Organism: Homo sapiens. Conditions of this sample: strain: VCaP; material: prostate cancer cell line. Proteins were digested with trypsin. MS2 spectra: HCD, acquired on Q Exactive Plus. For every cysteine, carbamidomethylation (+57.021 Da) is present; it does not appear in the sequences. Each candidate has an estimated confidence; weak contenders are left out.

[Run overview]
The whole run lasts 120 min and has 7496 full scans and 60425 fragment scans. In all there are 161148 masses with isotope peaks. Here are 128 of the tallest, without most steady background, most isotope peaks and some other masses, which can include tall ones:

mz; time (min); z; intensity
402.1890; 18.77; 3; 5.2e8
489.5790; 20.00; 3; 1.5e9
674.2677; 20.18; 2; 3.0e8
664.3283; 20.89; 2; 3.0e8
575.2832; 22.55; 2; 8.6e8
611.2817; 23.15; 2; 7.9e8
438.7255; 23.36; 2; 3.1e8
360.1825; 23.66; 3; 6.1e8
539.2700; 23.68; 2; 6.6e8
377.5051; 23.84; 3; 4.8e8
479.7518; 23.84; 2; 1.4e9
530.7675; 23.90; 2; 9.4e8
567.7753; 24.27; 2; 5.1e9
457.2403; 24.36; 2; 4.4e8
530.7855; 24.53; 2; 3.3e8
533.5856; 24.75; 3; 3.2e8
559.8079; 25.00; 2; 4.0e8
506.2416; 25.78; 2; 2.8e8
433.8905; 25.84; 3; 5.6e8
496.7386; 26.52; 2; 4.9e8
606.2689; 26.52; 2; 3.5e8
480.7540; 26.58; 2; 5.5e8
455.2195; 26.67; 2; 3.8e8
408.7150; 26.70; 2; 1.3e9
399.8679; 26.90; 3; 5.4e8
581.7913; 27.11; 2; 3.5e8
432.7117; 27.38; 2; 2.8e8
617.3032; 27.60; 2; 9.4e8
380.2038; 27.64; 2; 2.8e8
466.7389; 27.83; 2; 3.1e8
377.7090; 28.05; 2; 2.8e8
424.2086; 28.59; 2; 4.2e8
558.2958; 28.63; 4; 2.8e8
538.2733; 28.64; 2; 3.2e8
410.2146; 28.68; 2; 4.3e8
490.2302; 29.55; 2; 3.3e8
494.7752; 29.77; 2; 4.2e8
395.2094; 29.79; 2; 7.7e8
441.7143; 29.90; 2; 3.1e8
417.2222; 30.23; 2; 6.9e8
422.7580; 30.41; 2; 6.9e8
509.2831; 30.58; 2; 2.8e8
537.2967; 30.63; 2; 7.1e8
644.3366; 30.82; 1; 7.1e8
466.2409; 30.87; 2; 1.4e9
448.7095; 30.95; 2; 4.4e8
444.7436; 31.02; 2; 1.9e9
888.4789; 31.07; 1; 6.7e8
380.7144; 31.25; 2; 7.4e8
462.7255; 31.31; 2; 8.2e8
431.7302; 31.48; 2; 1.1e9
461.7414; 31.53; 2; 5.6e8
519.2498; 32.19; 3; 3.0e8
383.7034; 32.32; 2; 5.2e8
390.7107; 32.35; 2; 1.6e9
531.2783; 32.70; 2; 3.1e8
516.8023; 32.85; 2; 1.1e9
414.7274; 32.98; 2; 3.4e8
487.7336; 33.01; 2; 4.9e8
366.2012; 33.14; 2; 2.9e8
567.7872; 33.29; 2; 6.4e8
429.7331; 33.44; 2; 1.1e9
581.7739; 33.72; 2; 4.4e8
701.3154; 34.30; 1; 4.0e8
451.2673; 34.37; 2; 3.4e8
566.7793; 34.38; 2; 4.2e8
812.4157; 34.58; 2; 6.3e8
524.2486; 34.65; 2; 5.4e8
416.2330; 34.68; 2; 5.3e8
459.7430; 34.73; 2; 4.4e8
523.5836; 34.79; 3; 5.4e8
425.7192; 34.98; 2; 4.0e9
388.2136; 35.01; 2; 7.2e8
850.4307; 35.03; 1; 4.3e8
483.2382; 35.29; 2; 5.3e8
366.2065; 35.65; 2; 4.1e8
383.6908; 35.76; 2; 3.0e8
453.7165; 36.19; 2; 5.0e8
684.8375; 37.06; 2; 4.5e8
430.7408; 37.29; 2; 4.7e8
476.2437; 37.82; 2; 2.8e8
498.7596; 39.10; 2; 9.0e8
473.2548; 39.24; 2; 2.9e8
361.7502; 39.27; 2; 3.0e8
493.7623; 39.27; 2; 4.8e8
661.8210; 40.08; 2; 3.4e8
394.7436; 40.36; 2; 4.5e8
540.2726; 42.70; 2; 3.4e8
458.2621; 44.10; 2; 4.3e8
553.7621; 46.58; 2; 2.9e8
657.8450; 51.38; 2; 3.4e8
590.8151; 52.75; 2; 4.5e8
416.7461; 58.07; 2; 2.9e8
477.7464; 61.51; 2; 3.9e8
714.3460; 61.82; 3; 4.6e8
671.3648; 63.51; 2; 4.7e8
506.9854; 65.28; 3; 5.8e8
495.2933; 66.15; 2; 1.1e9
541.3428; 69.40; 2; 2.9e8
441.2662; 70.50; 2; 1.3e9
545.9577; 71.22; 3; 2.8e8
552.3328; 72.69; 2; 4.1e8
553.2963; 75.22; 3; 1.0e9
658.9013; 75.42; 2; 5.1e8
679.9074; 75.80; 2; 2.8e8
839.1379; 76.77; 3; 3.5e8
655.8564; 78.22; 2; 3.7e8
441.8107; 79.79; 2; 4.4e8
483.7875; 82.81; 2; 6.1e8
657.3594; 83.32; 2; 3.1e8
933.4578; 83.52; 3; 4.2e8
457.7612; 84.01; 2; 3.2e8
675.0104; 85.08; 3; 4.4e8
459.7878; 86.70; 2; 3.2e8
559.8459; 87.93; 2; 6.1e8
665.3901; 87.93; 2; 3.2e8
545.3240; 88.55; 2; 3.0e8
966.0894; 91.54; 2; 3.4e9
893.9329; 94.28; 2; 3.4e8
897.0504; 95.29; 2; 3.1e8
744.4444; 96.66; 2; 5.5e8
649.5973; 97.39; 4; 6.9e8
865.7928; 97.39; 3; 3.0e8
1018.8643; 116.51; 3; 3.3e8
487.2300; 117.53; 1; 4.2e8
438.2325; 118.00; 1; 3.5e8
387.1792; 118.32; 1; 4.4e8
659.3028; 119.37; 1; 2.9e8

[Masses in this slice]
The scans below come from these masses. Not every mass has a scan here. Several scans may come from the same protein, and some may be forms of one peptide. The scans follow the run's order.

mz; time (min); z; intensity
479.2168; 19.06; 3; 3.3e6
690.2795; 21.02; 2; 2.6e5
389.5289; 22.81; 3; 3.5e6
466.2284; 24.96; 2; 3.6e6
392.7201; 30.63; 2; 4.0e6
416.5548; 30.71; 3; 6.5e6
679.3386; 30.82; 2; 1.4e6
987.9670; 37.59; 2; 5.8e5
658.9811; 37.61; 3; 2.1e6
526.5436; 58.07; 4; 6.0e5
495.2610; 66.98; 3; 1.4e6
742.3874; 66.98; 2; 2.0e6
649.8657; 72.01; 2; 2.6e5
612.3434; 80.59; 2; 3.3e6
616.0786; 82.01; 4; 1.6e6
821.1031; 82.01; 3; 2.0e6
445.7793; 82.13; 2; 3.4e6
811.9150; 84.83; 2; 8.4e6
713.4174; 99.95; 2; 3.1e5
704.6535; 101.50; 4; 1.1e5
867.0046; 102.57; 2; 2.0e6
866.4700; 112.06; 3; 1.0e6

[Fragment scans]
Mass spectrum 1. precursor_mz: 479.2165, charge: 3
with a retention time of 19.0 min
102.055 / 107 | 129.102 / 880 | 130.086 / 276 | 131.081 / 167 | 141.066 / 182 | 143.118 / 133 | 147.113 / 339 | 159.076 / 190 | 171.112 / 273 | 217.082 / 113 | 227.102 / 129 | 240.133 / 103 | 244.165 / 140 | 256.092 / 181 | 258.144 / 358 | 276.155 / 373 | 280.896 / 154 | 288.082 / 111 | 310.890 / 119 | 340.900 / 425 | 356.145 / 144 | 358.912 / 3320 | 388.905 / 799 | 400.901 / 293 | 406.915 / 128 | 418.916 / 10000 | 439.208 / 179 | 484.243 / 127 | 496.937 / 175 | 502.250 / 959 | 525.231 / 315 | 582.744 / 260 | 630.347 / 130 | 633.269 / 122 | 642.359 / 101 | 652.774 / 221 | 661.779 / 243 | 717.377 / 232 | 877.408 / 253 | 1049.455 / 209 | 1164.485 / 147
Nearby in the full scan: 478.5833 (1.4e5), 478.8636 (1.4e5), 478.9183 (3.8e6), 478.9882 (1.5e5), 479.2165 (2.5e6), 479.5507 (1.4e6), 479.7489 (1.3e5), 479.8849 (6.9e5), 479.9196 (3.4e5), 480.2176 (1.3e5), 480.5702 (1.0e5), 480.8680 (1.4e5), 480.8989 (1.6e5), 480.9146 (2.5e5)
Annotation: 102.055 (imm. E); 129.102 (y1-18); 130.086 (y1-17); 143.118 (a2); 147.113 (y1); 171.112 (b2); 244.165 (a3); 258.144 (y2-18); 276.155 (y2); 288.082 (internal DGD); 356.145 (internal PEE); 439.208 (y7^2); 484.243 (y4-18); 502.250 (y4); 525.231 (y9^2); 582.744 (y10^2); 630.347 (y5); 633.269 (y11^2); 652.774 (y12-18^2); 661.779 (y12^2); 717.377 (y6); 877.408 (y7); 1049.455 (y9); 1164.485 (y10)
Top candidate: IGTDGDCSKPEEK
Assignment confidence: 99%

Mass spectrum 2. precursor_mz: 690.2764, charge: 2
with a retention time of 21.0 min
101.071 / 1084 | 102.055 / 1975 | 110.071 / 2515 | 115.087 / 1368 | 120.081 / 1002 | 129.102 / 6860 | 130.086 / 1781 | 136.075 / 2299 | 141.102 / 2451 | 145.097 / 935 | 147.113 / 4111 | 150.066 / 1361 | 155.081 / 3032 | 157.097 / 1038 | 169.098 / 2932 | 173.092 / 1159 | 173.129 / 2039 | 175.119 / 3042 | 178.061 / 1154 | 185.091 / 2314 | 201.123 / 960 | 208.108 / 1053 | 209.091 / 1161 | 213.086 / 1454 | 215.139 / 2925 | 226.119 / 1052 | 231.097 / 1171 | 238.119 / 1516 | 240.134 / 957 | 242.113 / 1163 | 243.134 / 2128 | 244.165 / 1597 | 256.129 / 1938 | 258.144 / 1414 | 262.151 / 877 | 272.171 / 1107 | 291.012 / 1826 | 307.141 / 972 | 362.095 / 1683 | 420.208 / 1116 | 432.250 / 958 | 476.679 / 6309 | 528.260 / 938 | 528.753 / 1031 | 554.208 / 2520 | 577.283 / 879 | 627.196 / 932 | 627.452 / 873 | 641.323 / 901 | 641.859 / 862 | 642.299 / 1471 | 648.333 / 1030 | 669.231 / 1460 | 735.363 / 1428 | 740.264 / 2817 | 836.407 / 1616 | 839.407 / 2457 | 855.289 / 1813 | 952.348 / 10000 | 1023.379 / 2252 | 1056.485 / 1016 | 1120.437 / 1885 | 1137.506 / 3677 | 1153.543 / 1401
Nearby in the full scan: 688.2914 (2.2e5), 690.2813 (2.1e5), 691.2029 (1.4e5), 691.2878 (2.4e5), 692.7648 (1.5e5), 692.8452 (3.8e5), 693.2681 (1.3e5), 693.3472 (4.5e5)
Annotation: 129.102 (y1-18); 130.086 (y1-17); 145.097 (a2); 147.113 (y1); 155.081 (b2-18); 173.092 (b2); 238.119 (internal SPA-18); 242.113 (b3-18); 256.129 (internal SPA); 307.141 (y2); 476.679 (y8^2); 554.208 (y4); 669.231 (y5); 740.264 (y6); 855.289 (y7); 952.348 (y8); 1023.379 (y9); 1120.437 (y10)
Top candidate: ATSPAPDADSCCK
Assignment confidence: 90%

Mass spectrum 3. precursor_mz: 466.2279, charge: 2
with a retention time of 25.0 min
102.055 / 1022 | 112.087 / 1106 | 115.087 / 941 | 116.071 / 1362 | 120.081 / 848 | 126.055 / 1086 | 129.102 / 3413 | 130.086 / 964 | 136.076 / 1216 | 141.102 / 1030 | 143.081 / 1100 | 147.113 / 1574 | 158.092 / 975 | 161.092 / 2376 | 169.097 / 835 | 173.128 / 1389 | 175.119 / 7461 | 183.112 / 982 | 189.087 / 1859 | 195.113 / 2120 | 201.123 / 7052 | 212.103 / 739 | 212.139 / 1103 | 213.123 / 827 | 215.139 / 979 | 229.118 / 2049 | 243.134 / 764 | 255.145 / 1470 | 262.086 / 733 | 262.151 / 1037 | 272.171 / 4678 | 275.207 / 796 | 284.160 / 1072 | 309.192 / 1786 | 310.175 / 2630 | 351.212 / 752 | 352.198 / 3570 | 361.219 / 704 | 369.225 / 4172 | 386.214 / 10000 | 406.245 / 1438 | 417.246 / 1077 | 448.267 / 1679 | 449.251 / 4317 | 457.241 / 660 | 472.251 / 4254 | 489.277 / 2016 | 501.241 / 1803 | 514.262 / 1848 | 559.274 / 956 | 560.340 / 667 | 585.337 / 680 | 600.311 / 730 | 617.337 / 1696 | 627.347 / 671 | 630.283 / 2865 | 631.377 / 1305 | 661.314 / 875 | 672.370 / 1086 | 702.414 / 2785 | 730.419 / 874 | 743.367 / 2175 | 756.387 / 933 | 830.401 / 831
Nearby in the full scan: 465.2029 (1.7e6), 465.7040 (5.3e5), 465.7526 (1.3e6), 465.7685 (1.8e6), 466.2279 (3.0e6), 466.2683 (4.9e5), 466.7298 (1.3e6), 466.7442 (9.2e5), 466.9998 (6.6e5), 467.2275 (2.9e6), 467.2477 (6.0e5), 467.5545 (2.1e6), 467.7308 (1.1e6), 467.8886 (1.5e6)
Annotation: 102.055 (imm. E); 112.087 (imm. R-17); 158.092 (y1-17); 161.092 (a2); 175.119 (y1); 189.087 (b2); 284.160 (b3-18); 386.214 (y3); 501.241 (y4); 630.283 (y5); 743.367 (y6); 830.401 (y7)
Top candidate: TSLEDPNR
Assignment confidence: 99%

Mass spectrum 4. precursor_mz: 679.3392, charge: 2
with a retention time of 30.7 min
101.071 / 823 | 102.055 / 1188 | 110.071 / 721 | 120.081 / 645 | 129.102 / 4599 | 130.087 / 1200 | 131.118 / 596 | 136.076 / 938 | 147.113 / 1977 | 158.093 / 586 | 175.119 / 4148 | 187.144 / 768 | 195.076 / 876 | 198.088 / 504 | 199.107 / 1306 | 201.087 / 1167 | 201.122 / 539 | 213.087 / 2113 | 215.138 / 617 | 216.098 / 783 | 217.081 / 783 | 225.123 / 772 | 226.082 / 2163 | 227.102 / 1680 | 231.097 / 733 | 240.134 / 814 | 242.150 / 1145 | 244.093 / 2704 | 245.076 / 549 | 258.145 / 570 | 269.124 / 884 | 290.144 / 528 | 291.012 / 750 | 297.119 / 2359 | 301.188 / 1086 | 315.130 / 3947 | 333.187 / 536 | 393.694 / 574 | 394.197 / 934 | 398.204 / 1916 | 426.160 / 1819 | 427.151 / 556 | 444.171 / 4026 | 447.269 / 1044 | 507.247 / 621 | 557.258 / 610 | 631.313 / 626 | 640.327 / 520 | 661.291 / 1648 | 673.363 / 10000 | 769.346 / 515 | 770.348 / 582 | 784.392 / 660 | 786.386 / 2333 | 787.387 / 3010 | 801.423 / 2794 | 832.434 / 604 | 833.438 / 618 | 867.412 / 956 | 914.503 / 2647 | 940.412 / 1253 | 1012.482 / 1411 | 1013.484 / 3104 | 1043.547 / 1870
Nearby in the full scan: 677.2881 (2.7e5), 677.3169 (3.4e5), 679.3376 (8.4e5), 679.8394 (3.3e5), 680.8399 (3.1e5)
Annotation: 101.071 (imm. Q); 102.055 (imm. E); 158.093 (y1-17); 175.119 (y1); 199.107 (internal PE-28); 201.087 (internal AE); 216.098 (a2); 217.081 (internal ES); 226.082 (b2-18); 227.102 (internal PE); 242.150 (internal LQ); 244.093 (b2); 297.119 (b3-18); 315.130 (b3); 426.160 (b4-18); 444.171 (b4); 447.269 (y4); 557.258 (b5); 673.363 (y6); 784.392 (y7-17); 801.423 (y7); 914.503 (y8); 1043.547 (y9)
Top candidate: (+27.99)-NTAELQPESGKR
Assignment confidence: 85%

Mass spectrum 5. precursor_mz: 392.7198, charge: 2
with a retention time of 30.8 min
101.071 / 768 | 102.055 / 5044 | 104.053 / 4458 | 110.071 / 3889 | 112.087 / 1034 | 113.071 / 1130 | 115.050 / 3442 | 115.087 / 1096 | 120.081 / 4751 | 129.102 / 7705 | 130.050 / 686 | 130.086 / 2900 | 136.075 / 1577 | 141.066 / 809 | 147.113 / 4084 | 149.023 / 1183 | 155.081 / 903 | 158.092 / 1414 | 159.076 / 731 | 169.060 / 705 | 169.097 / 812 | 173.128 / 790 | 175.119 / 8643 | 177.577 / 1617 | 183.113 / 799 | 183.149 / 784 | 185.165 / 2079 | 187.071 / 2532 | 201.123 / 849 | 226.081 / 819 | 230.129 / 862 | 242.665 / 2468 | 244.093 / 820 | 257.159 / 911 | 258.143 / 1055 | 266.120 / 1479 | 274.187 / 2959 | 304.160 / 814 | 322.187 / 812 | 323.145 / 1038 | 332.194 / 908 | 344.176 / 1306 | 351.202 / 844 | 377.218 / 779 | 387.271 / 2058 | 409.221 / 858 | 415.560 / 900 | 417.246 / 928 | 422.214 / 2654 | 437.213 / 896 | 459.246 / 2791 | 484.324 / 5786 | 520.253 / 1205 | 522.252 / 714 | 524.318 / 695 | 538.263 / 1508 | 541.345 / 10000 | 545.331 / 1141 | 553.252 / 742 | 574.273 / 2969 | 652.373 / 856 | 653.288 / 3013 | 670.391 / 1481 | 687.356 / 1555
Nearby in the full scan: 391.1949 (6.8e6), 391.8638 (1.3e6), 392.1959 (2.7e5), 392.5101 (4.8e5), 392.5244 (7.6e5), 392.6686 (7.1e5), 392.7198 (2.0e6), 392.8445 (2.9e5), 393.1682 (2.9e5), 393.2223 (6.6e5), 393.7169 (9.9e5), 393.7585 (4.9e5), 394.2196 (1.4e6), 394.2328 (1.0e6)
Annotation: 102.055 (imm. E); 112.087 (imm. R-17); 115.050 (b2); 158.092 (y1-17); 175.119 (y1); 226.081 (b3-18); 242.665 (y4^2); 244.093 (b3); 257.159 (y2-17); 274.187 (y2); 387.271 (y3); 484.324 (y4); 524.318 (y5-17); 541.345 (y5); 652.373 (y6-18); 670.391 (y6)
Top candidate: GGEGPLVR
Assignment confidence: 99%

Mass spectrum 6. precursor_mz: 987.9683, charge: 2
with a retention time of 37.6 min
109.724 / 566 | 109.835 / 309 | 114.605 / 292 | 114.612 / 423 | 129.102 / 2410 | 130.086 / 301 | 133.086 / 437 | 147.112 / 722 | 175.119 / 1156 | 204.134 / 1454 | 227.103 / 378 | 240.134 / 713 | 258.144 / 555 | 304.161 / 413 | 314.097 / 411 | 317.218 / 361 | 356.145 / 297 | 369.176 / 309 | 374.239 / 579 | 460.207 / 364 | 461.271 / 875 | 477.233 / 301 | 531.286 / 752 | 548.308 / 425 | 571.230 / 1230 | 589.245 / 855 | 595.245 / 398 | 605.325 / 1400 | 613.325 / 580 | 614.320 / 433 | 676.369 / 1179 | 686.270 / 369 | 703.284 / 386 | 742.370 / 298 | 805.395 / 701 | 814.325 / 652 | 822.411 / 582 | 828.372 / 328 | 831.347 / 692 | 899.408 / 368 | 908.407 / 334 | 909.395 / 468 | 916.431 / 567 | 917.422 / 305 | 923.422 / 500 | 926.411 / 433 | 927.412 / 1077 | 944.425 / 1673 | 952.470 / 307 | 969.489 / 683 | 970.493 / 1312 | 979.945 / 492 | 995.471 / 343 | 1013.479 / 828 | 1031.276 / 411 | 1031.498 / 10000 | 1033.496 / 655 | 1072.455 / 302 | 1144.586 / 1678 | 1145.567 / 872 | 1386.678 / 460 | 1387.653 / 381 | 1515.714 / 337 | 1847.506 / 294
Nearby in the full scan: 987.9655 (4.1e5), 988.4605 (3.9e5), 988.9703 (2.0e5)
Annotation: 129.102 (y1-18); 130.086 (y1-17); 147.112 (y1); 204.134 (y2); 227.103 (internal PE); 240.134 (internal EK-18); 258.144 (internal EK); 314.097 (b3-18); 317.218 (y3); 356.145 (internal PEE); 374.239 (y4); 460.207 (b4); 461.271 (y5); 531.286 (y6-17); 548.308 (y6); 571.230 (b5-18); 589.245 (b5); 605.325 (y7); 676.369 (y8); 686.270 (b6-17); 703.284 (b6); 805.395 (y9); 814.325 (b7-17); 822.411 (y16^2); 831.347 (b7); 916.431 (y10-18); 917.422 (y10-17); 926.411 (b8-18); 927.412 (b8-17); 944.425 (b8); 1013.479 (y11-18); 1031.498 (y11); 1144.586 (y12); 1386.678 (y14); 1515.714 (y15)
Top candidate: DSEKENQIPEEAGSSGLGK
Assignment confidence: 99%

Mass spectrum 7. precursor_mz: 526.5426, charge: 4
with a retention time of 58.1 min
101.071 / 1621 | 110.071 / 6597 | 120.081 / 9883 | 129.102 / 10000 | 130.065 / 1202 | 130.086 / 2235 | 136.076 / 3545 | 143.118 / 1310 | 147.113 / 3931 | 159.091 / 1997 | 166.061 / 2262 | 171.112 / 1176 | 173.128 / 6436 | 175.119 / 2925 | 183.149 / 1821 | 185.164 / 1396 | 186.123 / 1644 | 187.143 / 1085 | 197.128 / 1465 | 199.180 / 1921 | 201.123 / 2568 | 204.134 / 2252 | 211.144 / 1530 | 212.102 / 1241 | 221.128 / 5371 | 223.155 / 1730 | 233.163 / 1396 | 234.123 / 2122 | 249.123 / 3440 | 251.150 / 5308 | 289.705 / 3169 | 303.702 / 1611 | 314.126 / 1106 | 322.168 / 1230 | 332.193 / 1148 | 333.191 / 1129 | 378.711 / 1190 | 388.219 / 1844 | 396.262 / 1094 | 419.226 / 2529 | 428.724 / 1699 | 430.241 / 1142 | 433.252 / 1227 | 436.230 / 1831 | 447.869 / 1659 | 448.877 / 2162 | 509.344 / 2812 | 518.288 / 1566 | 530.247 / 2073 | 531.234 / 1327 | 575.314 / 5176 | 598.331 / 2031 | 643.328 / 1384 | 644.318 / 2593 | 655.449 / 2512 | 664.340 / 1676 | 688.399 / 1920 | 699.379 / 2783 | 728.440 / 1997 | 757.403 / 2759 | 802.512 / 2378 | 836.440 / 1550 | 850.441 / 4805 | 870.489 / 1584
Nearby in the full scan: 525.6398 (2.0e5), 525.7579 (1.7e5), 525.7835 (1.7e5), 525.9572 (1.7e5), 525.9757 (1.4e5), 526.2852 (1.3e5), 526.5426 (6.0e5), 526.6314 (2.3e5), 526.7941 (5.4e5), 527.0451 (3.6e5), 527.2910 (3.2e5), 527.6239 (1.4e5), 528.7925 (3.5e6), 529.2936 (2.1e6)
Annotation: 110.071 (imm. H); 120.081 (imm. F); 143.118 (a2); 171.112 (b2); 175.119 (y1); 303.702 (b6^2); 333.191 (y3); 396.262 (b4); 430.241 (y4); 509.344 (b5); 598.331 (y6); 699.379 (y7); 836.440 (y8)
Top candidate: LGKPLPPNVGFFHTAPPTGR
Assignment confidence: 99%

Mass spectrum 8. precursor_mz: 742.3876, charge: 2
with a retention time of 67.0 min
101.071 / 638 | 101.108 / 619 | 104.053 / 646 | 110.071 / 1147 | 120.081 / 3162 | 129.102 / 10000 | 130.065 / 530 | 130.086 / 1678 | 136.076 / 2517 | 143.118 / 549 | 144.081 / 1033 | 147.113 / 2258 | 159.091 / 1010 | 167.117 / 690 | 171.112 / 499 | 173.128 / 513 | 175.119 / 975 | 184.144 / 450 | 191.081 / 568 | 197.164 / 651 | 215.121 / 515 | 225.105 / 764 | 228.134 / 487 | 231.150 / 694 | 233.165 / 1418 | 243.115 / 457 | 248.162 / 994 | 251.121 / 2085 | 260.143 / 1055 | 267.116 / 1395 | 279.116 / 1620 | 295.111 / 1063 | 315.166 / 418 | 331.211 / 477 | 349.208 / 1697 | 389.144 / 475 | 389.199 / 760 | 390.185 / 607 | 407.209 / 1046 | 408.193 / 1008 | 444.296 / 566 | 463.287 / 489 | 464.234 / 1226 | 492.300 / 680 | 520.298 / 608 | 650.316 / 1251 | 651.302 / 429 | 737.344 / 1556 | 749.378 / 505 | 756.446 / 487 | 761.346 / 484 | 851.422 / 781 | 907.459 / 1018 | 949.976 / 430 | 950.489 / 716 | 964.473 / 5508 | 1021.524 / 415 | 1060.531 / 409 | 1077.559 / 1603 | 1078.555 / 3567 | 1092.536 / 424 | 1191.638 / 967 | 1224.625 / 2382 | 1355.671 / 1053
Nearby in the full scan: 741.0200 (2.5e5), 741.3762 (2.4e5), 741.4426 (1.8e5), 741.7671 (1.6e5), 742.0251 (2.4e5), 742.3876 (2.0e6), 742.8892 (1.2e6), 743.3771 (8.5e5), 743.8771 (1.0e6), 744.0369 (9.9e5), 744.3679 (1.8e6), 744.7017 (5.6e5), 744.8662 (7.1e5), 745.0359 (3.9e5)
Annotation: 101.108 (a1); 104.053 (imm. M); 120.081 (imm. F); 129.102 (y1-18); 130.086 (y1-17); 143.118 (internal IG-28); 147.113 (y1); 159.091 (imm. W); 171.112 (internal IG); 228.134 (internal IGG); 243.115 (b2-17); 248.162 (y2); 251.121 (internal MF-28); 260.143 (b2); 279.116 (internal MF); 315.166 (internal GGLS); 349.208 (y3); 389.144 (internal SWD); 389.199 (b3-18); 390.185 (b3-17); 407.209 (b3); 464.234 (y4); 492.300 (a4); 520.298 (b4); 650.316 (y5); 737.344 (y6); 907.459 (y8); 964.473 (y9); 1060.531 (y10-17); 1077.559 (y10); 1224.625 (y11); 1355.671 (y12)
Top candidate: KMFIGGLSWDTTK
Assignment confidence: 99%

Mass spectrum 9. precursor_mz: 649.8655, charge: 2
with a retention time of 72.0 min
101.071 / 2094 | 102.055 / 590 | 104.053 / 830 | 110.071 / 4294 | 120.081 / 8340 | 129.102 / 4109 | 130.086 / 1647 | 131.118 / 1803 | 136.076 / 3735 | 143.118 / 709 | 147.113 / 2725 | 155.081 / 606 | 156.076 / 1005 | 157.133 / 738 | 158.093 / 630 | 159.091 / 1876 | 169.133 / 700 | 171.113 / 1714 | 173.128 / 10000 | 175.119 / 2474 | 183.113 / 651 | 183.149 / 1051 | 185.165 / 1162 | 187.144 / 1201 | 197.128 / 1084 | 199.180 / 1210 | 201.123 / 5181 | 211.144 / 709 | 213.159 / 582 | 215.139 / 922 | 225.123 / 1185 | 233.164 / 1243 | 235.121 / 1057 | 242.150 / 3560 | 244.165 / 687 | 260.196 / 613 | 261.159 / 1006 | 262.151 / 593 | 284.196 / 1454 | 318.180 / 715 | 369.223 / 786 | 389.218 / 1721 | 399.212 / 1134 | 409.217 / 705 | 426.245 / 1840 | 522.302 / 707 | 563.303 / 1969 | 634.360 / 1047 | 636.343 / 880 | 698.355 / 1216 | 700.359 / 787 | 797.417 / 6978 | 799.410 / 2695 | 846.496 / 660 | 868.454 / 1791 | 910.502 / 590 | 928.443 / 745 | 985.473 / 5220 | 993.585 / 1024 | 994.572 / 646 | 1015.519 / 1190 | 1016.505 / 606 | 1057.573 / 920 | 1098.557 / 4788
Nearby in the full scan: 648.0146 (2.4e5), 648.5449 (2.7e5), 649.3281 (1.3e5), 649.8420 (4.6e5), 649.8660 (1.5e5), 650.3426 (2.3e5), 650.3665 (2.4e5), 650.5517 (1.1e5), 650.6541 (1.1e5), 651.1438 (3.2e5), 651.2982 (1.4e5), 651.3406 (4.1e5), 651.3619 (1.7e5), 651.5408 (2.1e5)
Annotation: 101.071 (imm. Q); 104.053 (imm. M); 120.081 (imm. F); 129.102 (y1-18); 130.086 (y1-17); 136.076 (imm. Y); 147.113 (y1); 225.123 (b2-17); 242.150 (b2); 260.196 (y2); 389.218 (b3); 399.212 (y6^2); 698.355 (y5); 797.417 (y6); 910.502 (y7); 1057.573 (y8)
Top candidate: IQFLVYQM(+15.99)LK
Assignment confidence: 99%

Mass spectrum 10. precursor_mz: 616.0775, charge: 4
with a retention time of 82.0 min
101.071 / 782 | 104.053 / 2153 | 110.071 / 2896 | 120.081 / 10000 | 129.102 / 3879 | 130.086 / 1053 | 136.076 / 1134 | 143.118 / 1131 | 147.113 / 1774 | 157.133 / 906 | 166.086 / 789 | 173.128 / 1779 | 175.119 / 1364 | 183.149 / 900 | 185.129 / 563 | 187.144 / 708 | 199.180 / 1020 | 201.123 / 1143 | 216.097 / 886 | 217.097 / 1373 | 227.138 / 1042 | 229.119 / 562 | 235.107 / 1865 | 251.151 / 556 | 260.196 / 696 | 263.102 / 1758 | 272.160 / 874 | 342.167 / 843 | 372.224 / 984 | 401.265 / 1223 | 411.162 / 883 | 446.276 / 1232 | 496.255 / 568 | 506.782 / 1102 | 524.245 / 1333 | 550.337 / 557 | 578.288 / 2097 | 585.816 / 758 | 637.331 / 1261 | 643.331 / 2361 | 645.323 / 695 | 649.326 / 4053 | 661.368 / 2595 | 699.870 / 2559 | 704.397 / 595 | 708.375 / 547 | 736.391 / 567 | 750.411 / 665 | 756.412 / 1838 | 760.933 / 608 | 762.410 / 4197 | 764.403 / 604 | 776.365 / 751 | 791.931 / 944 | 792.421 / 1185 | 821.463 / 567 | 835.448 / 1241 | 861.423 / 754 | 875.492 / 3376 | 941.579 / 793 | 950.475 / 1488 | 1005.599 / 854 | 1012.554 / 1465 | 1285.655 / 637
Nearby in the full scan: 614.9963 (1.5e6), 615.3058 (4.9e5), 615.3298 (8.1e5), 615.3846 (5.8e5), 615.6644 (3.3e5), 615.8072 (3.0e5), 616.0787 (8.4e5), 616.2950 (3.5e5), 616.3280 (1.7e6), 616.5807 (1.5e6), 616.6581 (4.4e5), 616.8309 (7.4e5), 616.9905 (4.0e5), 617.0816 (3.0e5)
Annotation: 101.071 (imm. Q); 104.053 (imm. M); 110.071 (imm. H); 120.081 (imm. F); 157.133 (internal AL-28); 175.119 (y1); 185.129 (internal AL); 201.123 (internal LD-28); 216.097 (internal SQ); 229.119 (internal LD); 251.151 (internal HL); 272.160 (internal SAL); 411.162 (internal DSAH); 446.276 (b4); 506.782 (y9^2); 578.288 (y5); 585.816 (y11^2); 637.331 (b12-18^2); 643.331 (y12^2); 649.326 (y6); 661.368 (b6); 699.870 (y13^2); 756.412 (y14^2); 762.410 (y7); 791.931 (y15^2); 835.448 (y16^2); 861.423 (b8-18); 875.492 (y8); 950.475 (b9); 1012.554 (y9); 1285.655 (y12)
Top candidate: KFAVSQMSALLDSAHLLASSTQR
Assignment confidence: 99%

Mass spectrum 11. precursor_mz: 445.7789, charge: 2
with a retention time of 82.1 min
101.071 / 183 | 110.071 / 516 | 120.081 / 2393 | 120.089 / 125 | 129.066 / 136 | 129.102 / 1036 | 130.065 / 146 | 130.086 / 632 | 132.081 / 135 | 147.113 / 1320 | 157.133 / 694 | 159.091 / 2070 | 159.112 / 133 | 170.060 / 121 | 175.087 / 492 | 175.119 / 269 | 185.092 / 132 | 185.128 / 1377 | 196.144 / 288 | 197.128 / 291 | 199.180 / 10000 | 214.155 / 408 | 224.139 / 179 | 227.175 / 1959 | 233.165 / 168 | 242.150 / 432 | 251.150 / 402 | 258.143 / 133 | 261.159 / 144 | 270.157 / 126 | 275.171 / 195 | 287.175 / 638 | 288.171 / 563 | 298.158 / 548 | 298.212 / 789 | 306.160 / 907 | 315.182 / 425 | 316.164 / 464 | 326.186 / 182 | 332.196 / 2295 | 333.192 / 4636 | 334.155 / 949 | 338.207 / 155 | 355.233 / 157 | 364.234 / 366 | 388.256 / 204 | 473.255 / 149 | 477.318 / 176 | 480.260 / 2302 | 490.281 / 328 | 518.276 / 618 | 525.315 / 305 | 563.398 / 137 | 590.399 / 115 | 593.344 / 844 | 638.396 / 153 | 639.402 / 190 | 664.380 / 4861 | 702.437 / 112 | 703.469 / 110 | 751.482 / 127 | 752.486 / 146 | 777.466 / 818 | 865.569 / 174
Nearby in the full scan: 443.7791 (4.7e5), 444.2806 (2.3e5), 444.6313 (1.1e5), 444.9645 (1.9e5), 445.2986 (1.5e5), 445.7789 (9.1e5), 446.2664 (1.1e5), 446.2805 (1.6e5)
Annotation: 120.081 (imm. F); 129.102 (y1-18); 130.086 (y1-17); 147.113 (y1); 157.133 (internal IA-28); 159.091 (imm. W); 185.128 (internal IA); 199.180 (a2); 227.175 (b2); 233.165 (internal LF-28); 261.159 (internal LF); 298.212 (b3); 306.160 (internal FW-28); 315.182 (y2-18); 316.164 (y2-17); 332.196 (internal ALF); 333.192 (y2); 334.155 (internal FW); 480.260 (y3); 518.276 (internal ALFW); 593.344 (y4); 664.380 (y5); 777.466 (y6)
Top candidate: LIALFWK
Assignment confidence: 80%
Alternative assignments: LLAIFWK, probability 20%

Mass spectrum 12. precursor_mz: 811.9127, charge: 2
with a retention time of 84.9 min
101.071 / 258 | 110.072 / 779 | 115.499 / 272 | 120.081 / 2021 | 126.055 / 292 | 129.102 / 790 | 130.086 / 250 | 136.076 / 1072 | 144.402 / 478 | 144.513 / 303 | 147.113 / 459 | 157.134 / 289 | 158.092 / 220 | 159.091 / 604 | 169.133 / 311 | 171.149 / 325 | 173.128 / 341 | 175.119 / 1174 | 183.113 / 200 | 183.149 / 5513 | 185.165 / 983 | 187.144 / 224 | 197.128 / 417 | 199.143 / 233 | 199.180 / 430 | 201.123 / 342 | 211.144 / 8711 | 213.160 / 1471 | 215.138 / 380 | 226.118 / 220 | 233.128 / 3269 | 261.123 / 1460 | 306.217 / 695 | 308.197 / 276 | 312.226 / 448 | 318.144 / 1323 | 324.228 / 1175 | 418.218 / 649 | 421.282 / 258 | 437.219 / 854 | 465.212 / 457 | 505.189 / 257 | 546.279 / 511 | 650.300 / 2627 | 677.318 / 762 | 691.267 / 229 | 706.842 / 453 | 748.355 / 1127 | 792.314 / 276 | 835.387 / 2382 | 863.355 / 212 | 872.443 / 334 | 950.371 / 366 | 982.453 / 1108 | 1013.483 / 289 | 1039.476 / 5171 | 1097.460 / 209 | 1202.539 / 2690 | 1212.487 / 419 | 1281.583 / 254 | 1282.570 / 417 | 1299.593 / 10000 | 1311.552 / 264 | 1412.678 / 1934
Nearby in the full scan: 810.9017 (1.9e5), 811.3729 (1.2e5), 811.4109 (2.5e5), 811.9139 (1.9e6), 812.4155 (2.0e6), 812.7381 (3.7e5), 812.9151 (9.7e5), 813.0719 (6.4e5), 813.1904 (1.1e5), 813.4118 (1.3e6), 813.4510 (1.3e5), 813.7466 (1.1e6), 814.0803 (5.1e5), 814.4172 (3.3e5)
Annotation: 101.071 (imm. Q); 120.081 (imm. F); 136.076 (imm. Y); 158.092 (y1-17); 159.091 (imm. W); 175.119 (y1); 183.149 (a2); 211.144 (b2); 233.128 (internal PY-28); 261.123 (internal PY); 306.217 (b3-18); 308.197 (internal PLP); 318.144 (internal PYG); 324.228 (b3); 418.218 (y3); 421.282 (b4); 465.212 (internal PYGF); 546.279 (y4); 650.300 (y11^2); 677.318 (y5); 706.842 (y12^2); 748.355 (y6); 835.387 (y7); 982.453 (y8); 1039.476 (y9); 1202.539 (y10); 1281.583 (y11-18); 1282.570 (y11-17); 1299.593 (y11); 1412.678 (y12)
Top candidate: LPLPYGFSAMQGWR
Assignment confidence: 99%

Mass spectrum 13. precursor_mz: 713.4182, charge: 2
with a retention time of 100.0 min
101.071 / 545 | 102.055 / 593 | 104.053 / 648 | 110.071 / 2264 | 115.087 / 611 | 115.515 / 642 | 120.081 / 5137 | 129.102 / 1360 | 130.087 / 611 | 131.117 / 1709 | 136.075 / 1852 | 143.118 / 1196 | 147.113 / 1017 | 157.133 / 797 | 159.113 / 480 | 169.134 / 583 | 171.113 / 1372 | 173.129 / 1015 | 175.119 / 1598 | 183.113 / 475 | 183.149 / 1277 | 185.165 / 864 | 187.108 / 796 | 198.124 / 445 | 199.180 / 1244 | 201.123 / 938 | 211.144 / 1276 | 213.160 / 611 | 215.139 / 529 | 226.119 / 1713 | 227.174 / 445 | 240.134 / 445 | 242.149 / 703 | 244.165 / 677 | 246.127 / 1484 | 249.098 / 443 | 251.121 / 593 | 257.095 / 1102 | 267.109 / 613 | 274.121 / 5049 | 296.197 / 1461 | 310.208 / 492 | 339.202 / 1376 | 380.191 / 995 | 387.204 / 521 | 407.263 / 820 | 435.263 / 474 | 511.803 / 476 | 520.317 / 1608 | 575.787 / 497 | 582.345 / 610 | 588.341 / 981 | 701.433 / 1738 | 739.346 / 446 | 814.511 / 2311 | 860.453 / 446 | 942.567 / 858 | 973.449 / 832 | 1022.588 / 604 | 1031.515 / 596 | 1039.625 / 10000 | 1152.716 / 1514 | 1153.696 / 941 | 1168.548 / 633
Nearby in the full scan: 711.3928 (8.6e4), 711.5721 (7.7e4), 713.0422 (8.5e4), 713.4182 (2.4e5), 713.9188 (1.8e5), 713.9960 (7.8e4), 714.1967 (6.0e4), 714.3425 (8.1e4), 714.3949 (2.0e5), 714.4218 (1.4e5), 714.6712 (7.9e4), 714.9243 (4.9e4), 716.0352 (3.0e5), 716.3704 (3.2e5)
Annotation: 101.071 (imm. Q); 175.119 (y1); 246.127 (a2); 274.121 (b2); 339.202 (internal LPQ); 387.204 (b3); 511.803 (y9-17^2); 520.317 (y9^2); 588.341 (y5); 701.433 (y6); 814.511 (y7); 942.567 (y8); 1022.588 (y9-17); 1039.625 (y9); 1152.716 (y10)
Top candidate: LCLPQILNSVLR
Assignment confidence: 99%

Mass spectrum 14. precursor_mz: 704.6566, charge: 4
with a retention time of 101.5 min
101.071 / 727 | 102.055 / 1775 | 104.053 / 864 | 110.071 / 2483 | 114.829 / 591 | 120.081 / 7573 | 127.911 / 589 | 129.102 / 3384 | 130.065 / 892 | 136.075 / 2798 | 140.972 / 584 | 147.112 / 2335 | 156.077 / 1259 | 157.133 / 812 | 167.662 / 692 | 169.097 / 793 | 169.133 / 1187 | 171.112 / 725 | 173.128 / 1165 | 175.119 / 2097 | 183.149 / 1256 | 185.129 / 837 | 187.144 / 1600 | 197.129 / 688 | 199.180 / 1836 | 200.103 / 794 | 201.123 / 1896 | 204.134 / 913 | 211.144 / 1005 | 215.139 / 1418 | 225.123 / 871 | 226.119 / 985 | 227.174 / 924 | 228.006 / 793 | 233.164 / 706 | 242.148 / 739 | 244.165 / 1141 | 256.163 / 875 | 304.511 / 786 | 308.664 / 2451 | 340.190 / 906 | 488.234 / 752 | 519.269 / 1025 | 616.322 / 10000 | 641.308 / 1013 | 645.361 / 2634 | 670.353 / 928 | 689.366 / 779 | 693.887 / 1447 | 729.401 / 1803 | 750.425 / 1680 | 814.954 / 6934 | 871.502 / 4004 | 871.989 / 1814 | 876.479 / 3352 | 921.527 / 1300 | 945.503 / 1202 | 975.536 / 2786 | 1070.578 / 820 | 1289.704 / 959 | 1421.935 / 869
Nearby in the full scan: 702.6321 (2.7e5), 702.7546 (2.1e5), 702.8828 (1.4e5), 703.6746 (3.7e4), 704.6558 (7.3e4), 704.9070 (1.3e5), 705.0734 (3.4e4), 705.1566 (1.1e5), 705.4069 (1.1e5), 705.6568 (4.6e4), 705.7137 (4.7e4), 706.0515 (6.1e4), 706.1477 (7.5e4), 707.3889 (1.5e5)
Annotation: 101.071 (imm. Q); 102.055 (imm. E); 110.071 (imm. H); 120.081 (imm. F); 157.133 (internal IA-28); 169.097 (internal PA); 175.119 (y1); 183.149 (internal PI-28); 185.129 (internal IA); 200.103 (internal AQ); 211.144 (internal PI); 242.148 (internal QL); 308.664 (y5^2); 519.269 (y4); 616.322 (y5); 645.361 (b12^2); 693.887 (b13^2); 729.401 (y6); 750.425 (b14^2); 814.954 (b15^2); 871.502 (b16^2); 876.479 (y7); 975.536 (y8); 1289.704 (b12)
Top candidate: KAQLVVIAHDVDPIELVVFLPALCR
Assignment confidence: 90%

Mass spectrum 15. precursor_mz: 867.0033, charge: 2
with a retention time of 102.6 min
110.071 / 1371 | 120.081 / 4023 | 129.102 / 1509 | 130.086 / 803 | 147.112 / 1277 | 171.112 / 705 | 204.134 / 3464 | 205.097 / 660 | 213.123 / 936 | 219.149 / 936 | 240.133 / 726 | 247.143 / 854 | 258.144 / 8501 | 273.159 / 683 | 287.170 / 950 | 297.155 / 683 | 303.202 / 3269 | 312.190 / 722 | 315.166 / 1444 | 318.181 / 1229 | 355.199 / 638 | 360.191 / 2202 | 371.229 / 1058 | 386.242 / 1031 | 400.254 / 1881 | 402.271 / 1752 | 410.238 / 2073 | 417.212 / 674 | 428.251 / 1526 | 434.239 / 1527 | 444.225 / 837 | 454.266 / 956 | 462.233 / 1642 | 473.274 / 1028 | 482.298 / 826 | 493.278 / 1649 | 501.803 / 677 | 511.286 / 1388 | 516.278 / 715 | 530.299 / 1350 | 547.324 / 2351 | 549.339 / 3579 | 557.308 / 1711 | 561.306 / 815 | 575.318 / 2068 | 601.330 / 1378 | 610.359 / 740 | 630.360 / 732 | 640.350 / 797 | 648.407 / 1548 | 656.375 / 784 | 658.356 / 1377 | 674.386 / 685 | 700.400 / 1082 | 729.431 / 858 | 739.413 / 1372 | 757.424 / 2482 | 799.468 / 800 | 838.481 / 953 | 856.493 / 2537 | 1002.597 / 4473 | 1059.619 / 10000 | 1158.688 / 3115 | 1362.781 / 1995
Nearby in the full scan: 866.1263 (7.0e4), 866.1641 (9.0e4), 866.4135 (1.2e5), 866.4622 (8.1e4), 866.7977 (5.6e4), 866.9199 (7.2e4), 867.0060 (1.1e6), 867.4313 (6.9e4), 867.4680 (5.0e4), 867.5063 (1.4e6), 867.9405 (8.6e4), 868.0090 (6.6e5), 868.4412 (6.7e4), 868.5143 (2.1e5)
Annotation: 120.081 (imm. F); 129.102 (y1-18); 130.086 (y1-17); 147.112 (y1); 171.112 (internal GL); 204.134 (y2); 205.097 (internal GF); 219.149 (internal FV-28); 240.133 (b3-18); 247.143 (internal FV); 258.144 (b3); 303.202 (y3); 318.181 (internal LGF); 355.199 (internal PGSL); 371.229 (b4); 400.254 (a5); 402.271 (y4); 410.238 (b5-18); 428.251 (b5); 454.266 (internal PGSLV); 501.803 (y10^2); 547.324 (a6); 549.339 (y5); 557.308 (b6-18); 575.318 (b6); 601.330 (internal PGSLVF); 648.407 (y6); 656.375 (b7-18); 674.386 (b7); 729.431 (y15-18^2); 1002.597 (y10); 1059.619 (y11); 1158.688 (y12); 1362.781 (y14)
Top candidate: SGLLGFVGPGSLVFVVGK
Assignment confidence: 99%

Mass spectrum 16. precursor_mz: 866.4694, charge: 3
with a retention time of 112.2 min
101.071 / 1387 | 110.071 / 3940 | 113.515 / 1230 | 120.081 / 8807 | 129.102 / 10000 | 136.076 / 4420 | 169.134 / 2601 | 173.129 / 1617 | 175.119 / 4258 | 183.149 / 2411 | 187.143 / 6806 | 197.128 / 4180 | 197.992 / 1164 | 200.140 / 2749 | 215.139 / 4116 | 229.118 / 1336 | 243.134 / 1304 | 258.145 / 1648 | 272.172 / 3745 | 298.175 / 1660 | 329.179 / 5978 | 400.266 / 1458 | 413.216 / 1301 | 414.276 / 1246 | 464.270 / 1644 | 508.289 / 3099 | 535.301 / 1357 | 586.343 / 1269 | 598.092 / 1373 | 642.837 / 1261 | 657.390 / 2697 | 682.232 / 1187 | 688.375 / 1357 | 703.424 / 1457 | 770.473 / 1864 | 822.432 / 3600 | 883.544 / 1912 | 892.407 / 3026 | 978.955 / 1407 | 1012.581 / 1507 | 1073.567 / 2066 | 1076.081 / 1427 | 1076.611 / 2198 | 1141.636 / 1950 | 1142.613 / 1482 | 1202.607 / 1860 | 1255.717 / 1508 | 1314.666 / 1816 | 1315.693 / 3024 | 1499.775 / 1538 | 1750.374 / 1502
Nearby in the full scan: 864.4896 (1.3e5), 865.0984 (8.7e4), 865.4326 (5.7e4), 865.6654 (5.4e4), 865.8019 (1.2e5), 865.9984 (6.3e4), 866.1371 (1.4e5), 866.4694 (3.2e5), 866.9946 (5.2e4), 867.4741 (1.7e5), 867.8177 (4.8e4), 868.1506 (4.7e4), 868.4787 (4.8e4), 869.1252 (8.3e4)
Annotation: 120.081 (imm. F); 136.076 (imm. Y); 175.119 (y1); 272.172 (y2); 298.175 (internal PIS); 400.266 (y3); 586.343 (y4); 657.390 (y5); 770.473 (y6); 883.544 (y7); 1012.581 (y8); 1141.636 (y9)
Top candidate: DTTKPISFYLSSLEELLAWKPR via the M+3 peak
Assignment confidence: 90%

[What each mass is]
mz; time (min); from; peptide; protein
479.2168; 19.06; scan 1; IGTDGDCSKPEEK; CWH43
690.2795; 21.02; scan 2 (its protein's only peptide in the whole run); ATSPAPDADSCCK; KDF1 (or a close relative) (rests on one peptide)
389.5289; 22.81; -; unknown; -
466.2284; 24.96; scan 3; TSLEDPNR; PHKB
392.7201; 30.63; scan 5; GGEGPLVR; ITPR3
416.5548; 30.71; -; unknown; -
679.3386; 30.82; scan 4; (+27.99)-NTAELQPESGKR; PPM1G
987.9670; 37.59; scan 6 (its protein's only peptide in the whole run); DSEKENQIPEEAGSSGLGK; PCLAF (rests on one peptide)
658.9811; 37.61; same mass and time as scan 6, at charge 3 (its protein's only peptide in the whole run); DSEKENQIPEEAGSSGLGK; PCLAF (rests on one peptide)
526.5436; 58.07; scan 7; LGKPLPPNVGFFHTAPPTGR; WNK2
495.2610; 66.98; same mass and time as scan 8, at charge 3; KMFIGGLSWDTTK; HNRNPD
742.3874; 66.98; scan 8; KMFIGGLSWDTTK; HNRNPD
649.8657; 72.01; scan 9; IQFLVYQM(+15.99)LK; MAPK12
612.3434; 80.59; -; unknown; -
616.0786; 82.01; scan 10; KFAVSQMSALLDSAHLLASSTQR; AP3D1
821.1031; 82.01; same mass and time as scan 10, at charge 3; KFAVSQMSALLDSAHLLASSTQR; AP3D1
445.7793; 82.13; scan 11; LIALFWK (I or L uncertain); POLR1A (or a close relative)
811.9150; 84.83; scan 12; LPLPYGFSAMQGWR; PPM1G
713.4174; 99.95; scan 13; LCLPQILNSVLR; SKI
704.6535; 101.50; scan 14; KAQLVVIAHDVDPIELVVFLPALCR; RPL7A
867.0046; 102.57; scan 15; SGLLGFVGPGSLVFVVGK; DIP2B
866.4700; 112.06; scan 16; DTTKPISFYLSSLEELLAWKPR via the M+3 peak; ENGASE

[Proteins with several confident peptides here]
- Scans 4 and 12: 2 peptides of Protein phosphatase 1G (PPM1G, O15355). These scans cover residues 23-36 and 509-520 of its 546 residues.